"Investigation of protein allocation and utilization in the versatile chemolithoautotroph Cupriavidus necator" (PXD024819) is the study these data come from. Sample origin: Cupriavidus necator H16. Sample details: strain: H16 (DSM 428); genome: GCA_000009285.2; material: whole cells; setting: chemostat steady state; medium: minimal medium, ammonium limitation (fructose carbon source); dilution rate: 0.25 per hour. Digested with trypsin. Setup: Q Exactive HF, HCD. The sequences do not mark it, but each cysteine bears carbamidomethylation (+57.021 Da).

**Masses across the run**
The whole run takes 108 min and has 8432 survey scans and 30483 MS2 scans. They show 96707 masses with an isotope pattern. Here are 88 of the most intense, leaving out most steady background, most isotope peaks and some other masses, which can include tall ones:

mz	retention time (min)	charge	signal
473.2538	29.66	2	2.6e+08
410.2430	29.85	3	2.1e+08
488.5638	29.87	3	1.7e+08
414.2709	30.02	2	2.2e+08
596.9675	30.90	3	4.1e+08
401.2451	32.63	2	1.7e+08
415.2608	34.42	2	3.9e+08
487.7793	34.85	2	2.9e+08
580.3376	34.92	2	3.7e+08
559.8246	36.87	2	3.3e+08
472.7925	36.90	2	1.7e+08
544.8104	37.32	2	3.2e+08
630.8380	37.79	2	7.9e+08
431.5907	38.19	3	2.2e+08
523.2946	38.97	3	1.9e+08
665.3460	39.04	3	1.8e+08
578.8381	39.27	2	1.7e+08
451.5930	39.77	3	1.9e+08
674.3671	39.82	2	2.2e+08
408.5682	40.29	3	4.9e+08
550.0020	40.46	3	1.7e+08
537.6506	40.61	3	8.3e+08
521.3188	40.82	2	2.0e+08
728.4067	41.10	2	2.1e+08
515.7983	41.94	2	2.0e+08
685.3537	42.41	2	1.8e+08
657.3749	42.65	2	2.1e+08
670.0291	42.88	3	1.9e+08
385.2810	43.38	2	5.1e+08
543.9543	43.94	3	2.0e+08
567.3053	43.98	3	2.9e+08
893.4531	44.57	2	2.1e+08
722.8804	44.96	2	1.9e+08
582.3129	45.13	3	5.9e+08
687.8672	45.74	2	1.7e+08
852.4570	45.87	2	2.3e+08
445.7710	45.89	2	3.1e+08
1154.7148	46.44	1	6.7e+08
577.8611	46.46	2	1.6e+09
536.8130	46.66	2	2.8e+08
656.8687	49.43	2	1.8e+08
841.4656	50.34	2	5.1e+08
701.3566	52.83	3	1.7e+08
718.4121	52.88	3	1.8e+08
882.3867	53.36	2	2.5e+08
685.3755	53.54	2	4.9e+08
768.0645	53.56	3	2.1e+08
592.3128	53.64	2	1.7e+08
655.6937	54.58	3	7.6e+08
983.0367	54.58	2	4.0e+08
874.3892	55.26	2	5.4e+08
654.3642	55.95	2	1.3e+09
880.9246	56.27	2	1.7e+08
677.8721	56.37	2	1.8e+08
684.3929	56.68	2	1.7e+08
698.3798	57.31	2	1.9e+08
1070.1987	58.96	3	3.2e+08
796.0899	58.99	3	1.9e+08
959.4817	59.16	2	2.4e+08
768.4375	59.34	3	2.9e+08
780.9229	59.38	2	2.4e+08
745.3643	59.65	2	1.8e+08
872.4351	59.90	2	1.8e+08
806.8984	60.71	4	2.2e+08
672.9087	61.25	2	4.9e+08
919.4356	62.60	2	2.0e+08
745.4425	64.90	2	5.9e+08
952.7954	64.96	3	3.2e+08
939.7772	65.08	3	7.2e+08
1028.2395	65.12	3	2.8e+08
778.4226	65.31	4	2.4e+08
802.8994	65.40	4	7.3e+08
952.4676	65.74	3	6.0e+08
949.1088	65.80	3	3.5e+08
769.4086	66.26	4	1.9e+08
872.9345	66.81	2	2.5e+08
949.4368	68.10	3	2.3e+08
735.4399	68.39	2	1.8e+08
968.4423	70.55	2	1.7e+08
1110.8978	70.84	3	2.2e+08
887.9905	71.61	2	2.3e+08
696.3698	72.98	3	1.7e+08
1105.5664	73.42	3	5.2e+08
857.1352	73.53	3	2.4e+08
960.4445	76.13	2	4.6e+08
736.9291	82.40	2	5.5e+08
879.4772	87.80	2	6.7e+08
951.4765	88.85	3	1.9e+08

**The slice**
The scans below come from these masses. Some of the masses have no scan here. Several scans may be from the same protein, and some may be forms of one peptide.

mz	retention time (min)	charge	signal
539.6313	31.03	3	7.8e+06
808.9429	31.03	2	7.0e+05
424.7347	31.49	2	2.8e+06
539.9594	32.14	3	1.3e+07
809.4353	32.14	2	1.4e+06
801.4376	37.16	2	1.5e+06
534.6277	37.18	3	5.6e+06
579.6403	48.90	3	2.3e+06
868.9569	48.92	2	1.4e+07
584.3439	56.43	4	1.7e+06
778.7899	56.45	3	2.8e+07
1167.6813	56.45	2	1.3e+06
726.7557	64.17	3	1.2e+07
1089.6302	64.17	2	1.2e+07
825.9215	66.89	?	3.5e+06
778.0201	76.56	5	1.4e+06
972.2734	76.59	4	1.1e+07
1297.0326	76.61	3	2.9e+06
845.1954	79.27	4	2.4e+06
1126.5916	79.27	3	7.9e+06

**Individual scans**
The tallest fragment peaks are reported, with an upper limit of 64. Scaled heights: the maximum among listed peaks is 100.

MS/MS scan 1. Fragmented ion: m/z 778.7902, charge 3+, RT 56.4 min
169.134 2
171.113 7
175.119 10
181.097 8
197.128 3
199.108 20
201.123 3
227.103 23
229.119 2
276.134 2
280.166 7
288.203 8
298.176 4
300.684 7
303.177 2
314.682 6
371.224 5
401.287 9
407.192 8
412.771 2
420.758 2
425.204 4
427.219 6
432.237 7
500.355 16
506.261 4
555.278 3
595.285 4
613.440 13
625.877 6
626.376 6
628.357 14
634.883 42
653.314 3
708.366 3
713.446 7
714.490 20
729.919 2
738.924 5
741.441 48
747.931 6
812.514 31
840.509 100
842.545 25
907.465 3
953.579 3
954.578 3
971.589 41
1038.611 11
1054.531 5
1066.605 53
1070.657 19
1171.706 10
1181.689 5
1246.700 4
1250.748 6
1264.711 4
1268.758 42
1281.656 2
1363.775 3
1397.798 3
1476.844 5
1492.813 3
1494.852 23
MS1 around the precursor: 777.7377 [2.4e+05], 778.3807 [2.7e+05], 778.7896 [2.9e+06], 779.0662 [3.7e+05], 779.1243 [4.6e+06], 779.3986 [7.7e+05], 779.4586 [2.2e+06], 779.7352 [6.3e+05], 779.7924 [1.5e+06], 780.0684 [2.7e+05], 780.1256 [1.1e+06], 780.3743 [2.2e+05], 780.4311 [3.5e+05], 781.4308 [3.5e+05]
Peak identities: 175.119 is y1, 288.203 is y2, 401.287 is y3, 500.355 is y4, 613.440 is y5, 714.490 is y6, 842.545 is y7, 971.589 is y8, 1070.657 is y9, 1171.706 is y10, 1268.758 is y11, 634.883 is y11^2+, 1397.798 is y12, 1494.852 is y13, 747.931 is y13^2+, 432.237 is b3, 628.357 is b5, 314.682 is b5^2+, 741.441 is b6, 371.224 is b6^2+, 840.509 is b7, 420.758 is b7^2+, 1066.605 is b9, 1264.711 is b11, 1363.775 is b12, 1492.813 is b13, 412.771 is y7-18^2+, 953.579 is y8-18, 1250.748 is y11-18, 625.877 is y11-18^2+, 1476.844 is y13-18, 738.924 is y13-18^2+, 1246.700 is b11-18, 713.446 is a6, 812.514 is a7, 1038.611 is a9, 169.134 is int PV-28, 171.113 is int PT-28, 181.097 is int PT-18, 197.128 is int PV, 199.108 is int PT, 201.123 is int TV, 227.103 is int PE, 229.119 is int VE, 276.134 is int FQ, 280.166 is int PTV-18, 298.176 is int PTV, 425.204 is int PEPT, 427.219 is int EPTV, 555.278 is int PTVEQ, 653.314 is int PEPTVE, 626.376 is y11-18^2+ isotope, 954.578 is y8-18 isotope
Suggested sequence: RFQPVLVPEPTVEQTIVILR, 99%
Protein: ATP-dependent Clp protease ATP-binding subunit (clpC2, Q0K1F3)

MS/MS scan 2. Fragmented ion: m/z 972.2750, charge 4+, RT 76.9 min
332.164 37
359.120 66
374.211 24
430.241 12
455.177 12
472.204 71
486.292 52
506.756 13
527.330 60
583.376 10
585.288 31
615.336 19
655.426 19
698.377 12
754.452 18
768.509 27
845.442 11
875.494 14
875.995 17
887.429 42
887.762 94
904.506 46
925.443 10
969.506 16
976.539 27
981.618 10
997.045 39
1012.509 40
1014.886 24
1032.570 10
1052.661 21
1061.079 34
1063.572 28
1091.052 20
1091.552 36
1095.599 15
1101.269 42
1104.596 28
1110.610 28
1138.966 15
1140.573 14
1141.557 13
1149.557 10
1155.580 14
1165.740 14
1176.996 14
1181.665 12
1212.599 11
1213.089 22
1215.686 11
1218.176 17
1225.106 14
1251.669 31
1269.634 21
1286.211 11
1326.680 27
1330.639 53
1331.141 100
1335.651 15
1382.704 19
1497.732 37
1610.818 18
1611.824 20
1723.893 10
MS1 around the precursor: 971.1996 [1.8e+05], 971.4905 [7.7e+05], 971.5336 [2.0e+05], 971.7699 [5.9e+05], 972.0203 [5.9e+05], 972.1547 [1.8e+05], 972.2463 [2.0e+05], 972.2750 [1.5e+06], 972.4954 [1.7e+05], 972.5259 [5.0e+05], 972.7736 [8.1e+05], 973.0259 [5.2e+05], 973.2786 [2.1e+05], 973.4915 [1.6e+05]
Peak identities: 527.330 is y5, 655.426 is y6, 768.509 is y7, 981.618 is y9, 1052.661 is y10, 1165.740 is y11, 583.376 is y11^2+, 754.452 is y15^2+, 875.995 is y18^2+, 904.506 is y19^2+, 997.045 is y21^2+, 1032.570 is y22^2+, 1061.079 is y23^2+, 1110.610 is y24^2+, 1286.211 is y27^2+, 1063.572 is y32^3+, 1101.269 is y33^3+, 1138.966 is y34^3+, 359.120 is b3, 472.204 is b4, 585.288 is b5, 698.377 is b6, 845.442 is b7, 455.177 is b4-17
Suggested sequence: NDELILFIDELHTIVGAGQGGGEGGLDIANVLKPALAR, 99%
Protein: ATP-dependent Clp protease ATP-binding subunit (clpC2, Q0K1F3)

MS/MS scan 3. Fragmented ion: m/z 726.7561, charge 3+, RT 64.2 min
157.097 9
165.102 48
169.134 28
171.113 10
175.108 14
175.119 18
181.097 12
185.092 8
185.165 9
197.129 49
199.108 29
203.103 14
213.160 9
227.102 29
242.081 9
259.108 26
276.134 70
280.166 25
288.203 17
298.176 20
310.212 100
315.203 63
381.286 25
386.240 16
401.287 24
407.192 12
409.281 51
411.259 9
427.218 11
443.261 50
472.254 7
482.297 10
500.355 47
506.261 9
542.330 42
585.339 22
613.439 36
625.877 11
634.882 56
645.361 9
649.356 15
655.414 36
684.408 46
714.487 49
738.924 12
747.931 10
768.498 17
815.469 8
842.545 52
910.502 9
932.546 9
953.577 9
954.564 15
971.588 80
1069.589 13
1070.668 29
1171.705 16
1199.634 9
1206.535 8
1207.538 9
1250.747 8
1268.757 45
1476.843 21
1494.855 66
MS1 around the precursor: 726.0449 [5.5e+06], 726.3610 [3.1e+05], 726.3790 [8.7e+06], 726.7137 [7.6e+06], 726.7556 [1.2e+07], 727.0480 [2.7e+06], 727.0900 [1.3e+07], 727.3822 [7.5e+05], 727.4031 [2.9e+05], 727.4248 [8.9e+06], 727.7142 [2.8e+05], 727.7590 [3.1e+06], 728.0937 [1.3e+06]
Compared with scan 1, this peptide measures about 156.10 Da lighter. Shared peaks include scan 1's y6, y7, y8, y10, y11, y11^2+, y13 and y13^2+. Shifted by that mass: that scan's b3 to 276.134 (b2 here), b5 to 472.254 (b4 here), b6 to 585.339 (b5 here), b7 to 684.408 (b6 here), b9 to 910.502 (b8 here).
Peak identities: 175.119 is y1, 288.203 is y2, 401.287 is y3, 500.355 is y4, 613.439 is y5, 714.487 is y6, 842.545 is y7, 971.588 is y8, 1171.705 is y10, 1268.757 is y11, 634.882 is y11^2+, 1494.855 is y13, 747.931 is y13^2+, 276.134 is b2, 472.254 is b4, 585.339 is b5, 684.408 is b6, 910.502 is b8, 953.577 is y8-18, 954.564 is y8-17, 1250.747 is y11-18, 625.877 is y11-18^2+, 1476.843 is y13-18, 738.924 is y13-18^2+, 259.108 is b2-17, 169.134 is int PV-28, 171.113 is int PT-28, 181.097 is int PT-18, 185.165 is int VL-28, 197.129 is int PV, 199.108 is int PT, 213.160 is int VL, 227.102 is int PE, 280.166 is int PTV-18, 298.176 is int PTV, 310.212 is int PVL, 409.281 is int PVLV, 427.218 is int EPTV
Suggested sequence: FQPVLVPEPTVEQTIVILR, 99%
Protein: ATP-dependent Clp protease ATP-binding subunit (clpC2, Q0K1F3)
Likely interfering peptide: TTPSIIAYMEDGEILVGAPAK, charge 3, m/z 726.05; its peaks: 203.103 is b2, 315.203 is y3, 386.240 is y4, 443.261 is y5, 542.330 is y6, 655.414 is y7, 768.498 is y8, 1069.589 is y11

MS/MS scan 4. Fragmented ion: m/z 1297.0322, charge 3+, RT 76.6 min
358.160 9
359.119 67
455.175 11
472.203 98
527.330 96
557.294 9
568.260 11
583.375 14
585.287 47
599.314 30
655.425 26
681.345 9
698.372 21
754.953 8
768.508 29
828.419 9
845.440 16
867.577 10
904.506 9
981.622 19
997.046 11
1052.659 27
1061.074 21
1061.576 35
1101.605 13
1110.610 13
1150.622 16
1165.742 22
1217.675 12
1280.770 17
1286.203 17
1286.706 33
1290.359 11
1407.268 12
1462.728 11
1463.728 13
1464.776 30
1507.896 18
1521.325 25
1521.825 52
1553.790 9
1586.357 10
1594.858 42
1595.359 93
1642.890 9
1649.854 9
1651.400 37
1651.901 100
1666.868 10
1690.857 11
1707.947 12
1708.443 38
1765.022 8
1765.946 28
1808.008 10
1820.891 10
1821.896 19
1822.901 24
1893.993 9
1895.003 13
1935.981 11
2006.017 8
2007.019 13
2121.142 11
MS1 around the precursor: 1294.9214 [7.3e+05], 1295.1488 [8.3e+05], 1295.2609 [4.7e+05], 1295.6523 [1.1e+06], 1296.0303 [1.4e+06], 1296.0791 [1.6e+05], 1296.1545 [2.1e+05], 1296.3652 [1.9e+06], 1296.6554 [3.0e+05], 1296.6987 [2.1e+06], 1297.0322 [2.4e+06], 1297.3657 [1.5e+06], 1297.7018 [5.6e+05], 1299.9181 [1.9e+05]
Peak identities: 527.330 is y5, 655.425 is y6, 768.508 is y7, 867.577 is y8, 981.622 is y9, 1052.659 is y10, 1165.742 is y11, 583.375 is y11^2+, 1280.770 is y12, 1507.896 is y15, 1808.008 is y19, 904.506 is y19^2+, 997.046 is y21^2+, 2121.142 is y23, 1061.074 is y23^2+, 1110.610 is y24^2+, 1217.675 is y26^2+, 1286.203 is y27^2+, 1407.268 is y29^2+, 1464.776 is y30^2+, 1521.325 is y31^2+, 1594.858 is y32^2+, 1651.400 is y33^2+, 1707.947 is y34^2+, 359.119 is b3, 472.203 is b4, 585.287 is b5, 698.372 is b6, 845.440 is b7, 1553.790 is b13, 1666.868 is b14, 1765.946 is b15, 1893.993 is b17, 1101.605 is y24-18^2+, 1586.357 is y32-17^2+, 1642.890 is y33-17^2+, 455.175 is b4-17, 568.260 is b5-17, 681.345 is b6-17, 828.419 is b7-17, 1649.854 is b14-17, 557.294 is a5, 1290.359 is precursor-17^3+, 358.160 is int DEL, 1061.576 is y23^2+ isotope, 1286.706 is y27^2+ isotope, 1521.825 is y31^2+ isotope, 1595.359 is y32^2+ isotope, 1651.901 is y33^2+ isotope, 1708.443 is y34^2+ isotope, 1895.003 is b17 isotope
Suggested sequence: NDELILFIDELHTIVGAGQGGGEGGLDIANVLKPALAR picked at isotope +3, 99%
Protein: ATP-dependent Clp protease ATP-binding subunit (clpC2, Q0K1F3)

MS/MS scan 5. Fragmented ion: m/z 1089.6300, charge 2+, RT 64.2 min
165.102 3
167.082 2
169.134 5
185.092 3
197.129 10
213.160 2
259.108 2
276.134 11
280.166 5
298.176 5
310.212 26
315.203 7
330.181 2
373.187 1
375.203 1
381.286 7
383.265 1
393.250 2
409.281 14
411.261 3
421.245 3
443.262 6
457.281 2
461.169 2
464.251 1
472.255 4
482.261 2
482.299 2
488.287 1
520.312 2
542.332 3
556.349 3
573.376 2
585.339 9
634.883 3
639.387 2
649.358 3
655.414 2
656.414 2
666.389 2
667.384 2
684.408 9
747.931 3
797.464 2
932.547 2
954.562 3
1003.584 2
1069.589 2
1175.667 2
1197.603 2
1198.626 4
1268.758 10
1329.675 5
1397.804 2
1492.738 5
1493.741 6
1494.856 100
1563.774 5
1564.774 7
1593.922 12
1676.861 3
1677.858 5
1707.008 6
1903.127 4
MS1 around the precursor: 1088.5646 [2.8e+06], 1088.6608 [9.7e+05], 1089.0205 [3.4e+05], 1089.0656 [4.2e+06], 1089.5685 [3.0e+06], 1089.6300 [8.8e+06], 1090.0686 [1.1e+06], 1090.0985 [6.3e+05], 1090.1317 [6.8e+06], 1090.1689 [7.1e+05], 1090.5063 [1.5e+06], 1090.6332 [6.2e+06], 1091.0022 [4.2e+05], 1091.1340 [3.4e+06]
The same neutral mass as scan 3, at another charge and at about the same time. Recurring here: that scan's b2, b4, b5, b6, y11, y11^2+, y13 and y13^2+.
Peak identities: 1268.758 is y11, 634.883 is y11^2+, 1397.804 is y12, 1494.856 is y13, 747.931 is y13^2+, 1593.922 is y14, 797.464 is y14^2+, 1707.008 is y15, 1903.127 is y17, 276.134 is b2, 373.187 is b3, 472.255 is b4, 585.339 is b5, 684.408 is b6, 954.562 is y8-17, 259.108 is b2-17, 667.384 is b6-17, 656.414 is a6, 169.134 is int PV-28, 197.129 is int PV, 213.160 is int VL, 280.166 is int PTV-18, 298.176 is int PTV, 310.212 is int PVL, 409.281 is int PVLV
Suggested sequence: FQPVLVPEPTVEQTIVILR, 90%
Protein: ATP-dependent Clp protease ATP-binding subunit (clpC2, Q0K1F3)
Likely interfering peptide: TTPSIIAYMEDGEILVGAPAK, charge 2, m/z 1088.56; its peaks: 315.203 is y3, 443.262 is y5, 542.332 is y6, 655.414 is y7, 1069.589 is y11, 1198.626 is y12, 1329.675 is y13, 1492.738 is y14, 1563.774 is y15, 1676.861 is y16

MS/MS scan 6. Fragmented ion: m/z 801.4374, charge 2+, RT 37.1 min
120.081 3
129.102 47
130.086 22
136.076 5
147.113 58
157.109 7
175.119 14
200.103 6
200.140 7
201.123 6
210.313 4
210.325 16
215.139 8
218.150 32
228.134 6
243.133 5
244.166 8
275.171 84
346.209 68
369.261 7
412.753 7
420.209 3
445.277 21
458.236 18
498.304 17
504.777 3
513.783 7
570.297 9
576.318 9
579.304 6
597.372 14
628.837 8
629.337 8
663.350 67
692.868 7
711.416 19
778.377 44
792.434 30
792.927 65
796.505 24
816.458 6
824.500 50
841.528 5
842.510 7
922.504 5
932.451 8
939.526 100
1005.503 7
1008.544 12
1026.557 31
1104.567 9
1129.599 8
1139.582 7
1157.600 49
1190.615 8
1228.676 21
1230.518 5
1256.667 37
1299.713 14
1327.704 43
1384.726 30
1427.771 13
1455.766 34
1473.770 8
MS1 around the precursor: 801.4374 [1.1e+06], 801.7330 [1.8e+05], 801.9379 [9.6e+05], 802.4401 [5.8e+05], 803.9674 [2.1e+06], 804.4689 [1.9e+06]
Peak identities: 147.113 is y1, 218.150 is y2, 275.171 is y3, 346.209 is y4, 445.277 is y5, 576.318 is y6, 663.350 is y7, 778.377 is y8, 1005.503 is y10, 1104.567 is y11, 369.261 is b3, 498.304 is b4, 597.372 is b5, 711.416 is b6, 824.500 is b7, 412.753 is b7^2+, 939.526 is b8, 1026.557 is b9, 513.783 is b9^2+, 1157.600 is b10, 579.304 is b10^2+, 1256.667 is b11, 628.837 is b11^2+, 1327.704 is b12, 1384.726 is b13, 692.868 is b13^2+, 1455.766 is b14, 129.102 is y1-18, 130.086 is y1-17, 200.140 is y2-18, 201.123 is y2-17, 922.504 is b8-17, 1008.544 is b9-18, 504.777 is b9-18^2+, 1139.582 is b10-18, 570.297 is b10-18^2+, 796.505 is a7, 1129.599 is a10, 1228.676 is a11, 1299.713 is a12, 1427.771 is a14, 792.434 is precursor-18^2+, 792.927 is precursor-17^2+, 200.103 is int AGA, 228.134 is int NI, 629.337 is b11^2+ isotope
Suggested sequence: RLVEVNIN[Deamidated]SMVAGAK, 99%
Protein: ATP-dependent Clp protease ATP-binding subunit (clpC2, Q0K1F3)

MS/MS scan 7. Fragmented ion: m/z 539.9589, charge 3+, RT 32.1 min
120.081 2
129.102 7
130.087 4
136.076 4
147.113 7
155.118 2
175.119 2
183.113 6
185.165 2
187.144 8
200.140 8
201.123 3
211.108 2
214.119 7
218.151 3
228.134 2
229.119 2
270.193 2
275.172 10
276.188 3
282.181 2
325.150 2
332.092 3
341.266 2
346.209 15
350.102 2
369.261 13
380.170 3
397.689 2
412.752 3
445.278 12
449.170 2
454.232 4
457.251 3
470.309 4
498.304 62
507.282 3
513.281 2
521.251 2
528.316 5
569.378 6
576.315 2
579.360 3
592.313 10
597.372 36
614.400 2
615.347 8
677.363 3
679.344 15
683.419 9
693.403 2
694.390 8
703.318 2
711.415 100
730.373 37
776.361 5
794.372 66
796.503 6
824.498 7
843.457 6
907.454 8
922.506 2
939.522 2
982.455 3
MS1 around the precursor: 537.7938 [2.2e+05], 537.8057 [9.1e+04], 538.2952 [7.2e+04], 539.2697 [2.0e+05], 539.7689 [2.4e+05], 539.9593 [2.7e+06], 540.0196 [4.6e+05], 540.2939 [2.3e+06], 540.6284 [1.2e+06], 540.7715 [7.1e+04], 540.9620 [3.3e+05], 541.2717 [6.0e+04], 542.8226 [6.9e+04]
Compared with scan 6, this peptide measures about 15.99 Da heavier. Recurring here: that scan's b7, b7^2+, b8, y1, y2, y3, y4 and y5. Shifted by that mass: scan 6's y6 to 592.313, y7 to 679.344, y8 to 794.372.
Peak identities: 147.113 is y1, 218.151 is y2, 275.172 is y3, 346.209 is y4, 445.278 is y5, 592.313 is y6, 679.344 is y7, 794.372 is y8, 397.689 is y8^2+, 907.454 is y9, 454.232 is y9^2+, 270.193 is b2, 369.261 is b3, 498.304 is b4, 597.372 is b5, 711.415 is b6, 824.498 is b7, 412.752 is b7^2+, 939.522 is b8, 129.102 is y1-18, 130.087 is y1-17, 200.140 is y2-18, 201.123 is y2-17, 528.316 is y6-64, 615.347 is y7-64, 730.373 is y8-64, 776.361 is y8-18, 843.457 is y9-64, 579.360 is b5-18, 693.403 is b6-18, 694.390 is b6-17, 922.506 is b8-17, 341.266 is a3, 470.309 is a4, 569.378 is a5, 683.419 is a6, 796.503 is a7, 211.108 is int VE-18, 214.119 is int VN, 228.134 is int NI, 229.119 is int VE, 332.092 is int N[Deamidated]SM[Oxidation]-18, 350.102 is int N[Deamidated]SM[Oxidation], 449.170 is int N[Deamidated]SM[Oxidation]V
Suggested sequence: RLVEVNIN[Deamidated]SM[Oxidation]VAGAK, 99%
Protein: ATP-dependent Clp protease ATP-binding subunit (clpC2, Q0K1F3)

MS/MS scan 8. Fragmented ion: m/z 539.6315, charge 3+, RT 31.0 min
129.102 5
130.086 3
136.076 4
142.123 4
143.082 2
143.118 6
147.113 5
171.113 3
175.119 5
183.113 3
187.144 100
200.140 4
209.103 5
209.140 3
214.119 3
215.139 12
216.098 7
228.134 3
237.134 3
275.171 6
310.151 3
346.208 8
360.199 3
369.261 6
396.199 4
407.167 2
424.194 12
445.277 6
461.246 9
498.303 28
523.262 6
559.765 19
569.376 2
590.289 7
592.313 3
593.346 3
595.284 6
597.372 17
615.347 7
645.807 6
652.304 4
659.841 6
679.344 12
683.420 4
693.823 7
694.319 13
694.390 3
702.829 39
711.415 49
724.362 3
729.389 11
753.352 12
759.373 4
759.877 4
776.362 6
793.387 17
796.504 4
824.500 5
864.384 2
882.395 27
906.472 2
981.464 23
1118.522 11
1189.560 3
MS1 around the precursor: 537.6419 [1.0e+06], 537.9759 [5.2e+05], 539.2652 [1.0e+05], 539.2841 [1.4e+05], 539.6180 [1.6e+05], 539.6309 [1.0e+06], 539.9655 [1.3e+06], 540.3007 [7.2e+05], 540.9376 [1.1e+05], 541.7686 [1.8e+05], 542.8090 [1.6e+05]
Compared with scan 7, the neutral mass is about 0.98 Da lighter. The peaks in common include that scan's b6, b7, y1, y3, y4, y5, y6 and y7. Moved by the same mass: that scan's y8 to 793.387, y9 to 906.472.
Peak identities: 147.113 is y1, 275.171 is y3, 346.208 is y4, 445.277 is y5, 592.313 is y6, 679.344 is y7, 793.387 is y8, 906.472 is y9, 369.261 is b3, 498.303 is b4, 597.372 is b5, 711.415 is b6, 824.500 is b7, 129.102 is y1-18, 130.086 is y1-17, 200.140 is y2-18, 615.347 is y7-64, 729.389 is y8-64, 776.362 is y8-17, 694.390 is b6-17, 569.376 is a5, 683.420 is a6, 796.504 is a7, 228.134 is int VAG
Suggested sequence: RLVEVNINSM[Oxidation]VAGAK, 99%
Protein: ATP-dependent Clp protease ATP-binding subunit (clpC2, Q0K1F3)

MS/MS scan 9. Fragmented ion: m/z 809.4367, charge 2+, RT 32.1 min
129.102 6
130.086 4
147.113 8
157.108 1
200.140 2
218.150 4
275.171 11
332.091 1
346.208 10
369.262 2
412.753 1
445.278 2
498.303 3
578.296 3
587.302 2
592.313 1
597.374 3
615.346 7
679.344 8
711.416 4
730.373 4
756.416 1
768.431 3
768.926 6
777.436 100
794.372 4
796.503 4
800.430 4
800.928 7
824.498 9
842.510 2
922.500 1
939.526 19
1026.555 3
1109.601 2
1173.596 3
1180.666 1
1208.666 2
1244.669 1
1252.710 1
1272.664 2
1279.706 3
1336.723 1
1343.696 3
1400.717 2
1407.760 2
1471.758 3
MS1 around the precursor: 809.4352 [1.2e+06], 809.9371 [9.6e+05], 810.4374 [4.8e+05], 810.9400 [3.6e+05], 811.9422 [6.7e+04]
Same neutral mass as scan 7, at another charge and at about the same time. Shared peaks include scan 7's y1, y2, y3, y4, y5, y6, y7 and y8.
Peak identities: 147.113 is y1, 218.150 is y2, 275.171 is y3, 346.208 is y4, 445.278 is y5, 592.313 is y6, 679.344 is y7, 794.372 is y8, 369.262 is b3, 498.303 is b4, 597.374 is b5, 711.416 is b6, 824.498 is b7, 412.753 is b7^2+, 939.526 is b8, 1026.555 is b9, 1173.596 is b10, 587.302 is b10^2+, 1272.664 is b11, 1343.696 is b12, 1400.717 is b13, 1471.758 is b14, 129.102 is y1-18, 130.086 is y1-17, 200.140 is y2-18, 615.346 is y7-64, 730.373 is y8-64, 922.500 is b8-17, 1109.601 is b10-64, 578.296 is b10-18^2+, 1208.666 is b11-64, 1279.706 is b12-64, 1336.723 is b13-64, 1407.760 is b14-64, 796.503 is a7, 1244.669 is a11, 777.436 is precursor-64^2+, 800.430 is precursor-18^2+, 800.928 is precursor-17^2+
Suggested sequence: RLVEVNIN[Deamidated]SM[Oxidation]VAGAK, 99%
Protein: ATP-dependent Clp protease ATP-binding subunit (clpC2, Q0K1F3)

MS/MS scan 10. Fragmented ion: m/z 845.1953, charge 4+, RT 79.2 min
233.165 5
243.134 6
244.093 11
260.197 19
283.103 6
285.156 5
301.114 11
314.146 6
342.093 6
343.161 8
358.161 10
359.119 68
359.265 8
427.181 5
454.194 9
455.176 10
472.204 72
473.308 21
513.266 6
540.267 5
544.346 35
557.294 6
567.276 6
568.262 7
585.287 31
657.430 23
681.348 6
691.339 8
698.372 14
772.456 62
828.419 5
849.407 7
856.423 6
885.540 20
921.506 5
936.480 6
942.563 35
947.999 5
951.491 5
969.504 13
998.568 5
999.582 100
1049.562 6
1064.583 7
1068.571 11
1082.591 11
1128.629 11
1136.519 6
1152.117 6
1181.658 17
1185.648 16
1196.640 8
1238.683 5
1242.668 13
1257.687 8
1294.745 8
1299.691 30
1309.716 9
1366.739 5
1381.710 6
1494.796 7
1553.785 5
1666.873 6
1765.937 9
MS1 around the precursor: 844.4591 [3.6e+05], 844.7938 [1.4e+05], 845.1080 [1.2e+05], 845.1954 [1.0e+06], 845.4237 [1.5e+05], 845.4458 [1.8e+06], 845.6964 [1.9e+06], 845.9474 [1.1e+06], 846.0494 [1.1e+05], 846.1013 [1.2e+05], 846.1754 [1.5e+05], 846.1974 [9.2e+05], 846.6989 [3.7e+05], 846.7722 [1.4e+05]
Relative to scan 2, the neutral mass is about 508.32 Da lighter. The peaks in common include scan 2's b3, b4, b5 and b6. Moved by the same mass: that scan's y7 to 260.197 (y2 here), y9 to 473.308 (y4 here), y10 to 544.346 (y5 here), y11 to 657.430 (y6 here).
Peak identities: 260.197 is y2, 359.265 is y3, 473.308 is y4, 544.346 is y5, 657.430 is y6, 772.456 is y7, 885.540 is y8, 942.563 is y9, 999.582 is y10, 1128.629 is y11, 1185.648 is y12, 1242.668 is y13, 1299.691 is y14, 359.119 is b3, 472.204 is b4, 585.287 is b5, 698.372 is b6, 1553.785 is b13, 1666.873 is b14, 1765.937 is b15, 342.093 is b3-17, 454.194 is b4-18, 455.176 is b4-17, 567.276 is b5-18, 568.262 is b5-17, 681.348 is b6-17, 828.419 is b7-17, 557.294 is a5, 243.134 is int EL, 244.093 is int GGE, 285.156 is int ANV, 301.114 is int GGGE, 314.146 is int GAGQ, 343.161 is int GGLD, 358.161 is int DEL
Suggested sequence: NDELILFIDELHTIVGAGQGGGEGGLDIANVLK, 99%
Protein: ATP-dependent Clp protease ATP-binding subunit (clpC2, Q0K1F3)

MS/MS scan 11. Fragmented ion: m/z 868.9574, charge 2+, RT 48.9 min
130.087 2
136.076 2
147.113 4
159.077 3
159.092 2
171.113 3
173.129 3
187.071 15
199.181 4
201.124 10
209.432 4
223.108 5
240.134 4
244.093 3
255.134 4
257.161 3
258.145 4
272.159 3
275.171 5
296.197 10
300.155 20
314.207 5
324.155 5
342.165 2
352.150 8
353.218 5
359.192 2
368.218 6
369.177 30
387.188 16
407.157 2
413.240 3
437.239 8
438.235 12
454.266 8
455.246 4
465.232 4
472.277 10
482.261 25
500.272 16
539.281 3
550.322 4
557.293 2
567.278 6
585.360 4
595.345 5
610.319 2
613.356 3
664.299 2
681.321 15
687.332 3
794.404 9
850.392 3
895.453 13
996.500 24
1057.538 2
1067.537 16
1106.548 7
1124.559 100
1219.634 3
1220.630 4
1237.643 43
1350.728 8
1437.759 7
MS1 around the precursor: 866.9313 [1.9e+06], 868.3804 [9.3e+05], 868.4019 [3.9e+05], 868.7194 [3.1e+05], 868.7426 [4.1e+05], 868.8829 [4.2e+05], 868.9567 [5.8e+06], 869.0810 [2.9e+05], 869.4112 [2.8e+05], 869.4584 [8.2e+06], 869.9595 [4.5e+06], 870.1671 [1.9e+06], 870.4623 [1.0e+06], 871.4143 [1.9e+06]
Peak identities: 147.113 is y1, 275.171 is y2, 438.235 is y3, 567.278 is y4, 681.321 is y5, 794.404 is y6, 895.453 is y7, 996.500 is y8, 1067.537 is y9, 1124.559 is y10, 1237.643 is y11, 1350.728 is y12, 1437.759 is y13, 187.071 is b2, 300.155 is b3, 387.188 is b4, 500.272 is b5, 613.356 is b6, 130.087 is y1-17, 257.161 is y2-18, 258.145 is y2-17, 664.299 is y5-17, 1106.548 is y10-18, 1219.634 is y11-18, 610.319 is y11-18^2+, 369.177 is b4-18, 482.261 is b5-18, 595.345 is b6-18, 159.077 is a2, 272.159 is a3, 359.192 is a4, 472.277 is a5, 585.360 is a6, 171.113 is int IG, 173.129 is int LS-28, 201.124 is int LS, 244.093 is int NE, 296.197 is int LSL-18, 314.207 is int LSL, 407.157 is int NEY, 136.076 is Y immonium, 1220.630 is y11-18 isotope
Suggested sequence: GELSLIGATTLNEYQK, 99%
Protein: ATP-dependent Clp protease ATP-binding subunit (clpC2, Q0K1F3)

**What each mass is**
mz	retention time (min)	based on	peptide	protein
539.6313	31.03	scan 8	RLVEVNINSM[Oxidation]VAGAK	clpC2
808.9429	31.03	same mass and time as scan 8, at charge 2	RLVEVNINSM[Oxidation]VAGAK	clpC2
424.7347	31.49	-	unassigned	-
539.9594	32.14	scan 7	RLVEVNIN[Deamidated]SM[Oxidation]VAGAK	clpC2
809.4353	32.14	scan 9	RLVEVNIN[Deamidated]SM[Oxidation]VAGAK	clpC2
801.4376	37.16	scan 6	RLVEVNIN[Deamidated]SMVAGAK	clpC2
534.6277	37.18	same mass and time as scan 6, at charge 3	RLVEVNIN[Deamidated]SMVAGAK	clpC2
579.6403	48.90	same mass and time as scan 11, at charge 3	GELSLIGATTLNEYQK	clpC2
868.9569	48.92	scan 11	GELSLIGATTLNEYQK	clpC2
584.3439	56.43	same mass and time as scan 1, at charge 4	RFQPVLVPEPTVEQTIVILR	clpC2
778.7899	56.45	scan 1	RFQPVLVPEPTVEQTIVILR	clpC2
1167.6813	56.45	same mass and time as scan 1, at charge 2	RFQPVLVPEPTVEQTIVILR	clpC2
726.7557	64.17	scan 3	FQPVLVPEPTVEQTIVILR	clpC2
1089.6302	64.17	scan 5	FQPVLVPEPTVEQTIVILR	clpC2
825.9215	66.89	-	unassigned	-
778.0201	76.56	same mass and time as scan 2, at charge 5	NDELILFIDELHTIVGAGQGGGEGGLDIANVLKPALAR	clpC2
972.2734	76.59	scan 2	NDELILFIDELHTIVGAGQGGGEGGLDIANVLKPALAR	clpC2
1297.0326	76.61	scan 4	NDELILFIDELHTIVGAGQGGGEGGLDIANVLKPALAR picked at isotope +3	clpC2
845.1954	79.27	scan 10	NDELILFIDELHTIVGAGQGGGEGGLDIANVLK	clpC2
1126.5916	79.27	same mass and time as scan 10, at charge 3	NDELILFIDELHTIVGAGQGGGEGGLDIANVLK	clpC2

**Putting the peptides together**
- Scans 1, 2, 3, 4, 5, 6, 7, 8, 9, 10 and 11: 6 peptides of ATP-dependent Clp protease ATP-binding subunit (clpC2, Q0K1F3). These scans cover residues 322-336, 356-409 and 420-439 of its 924 residues.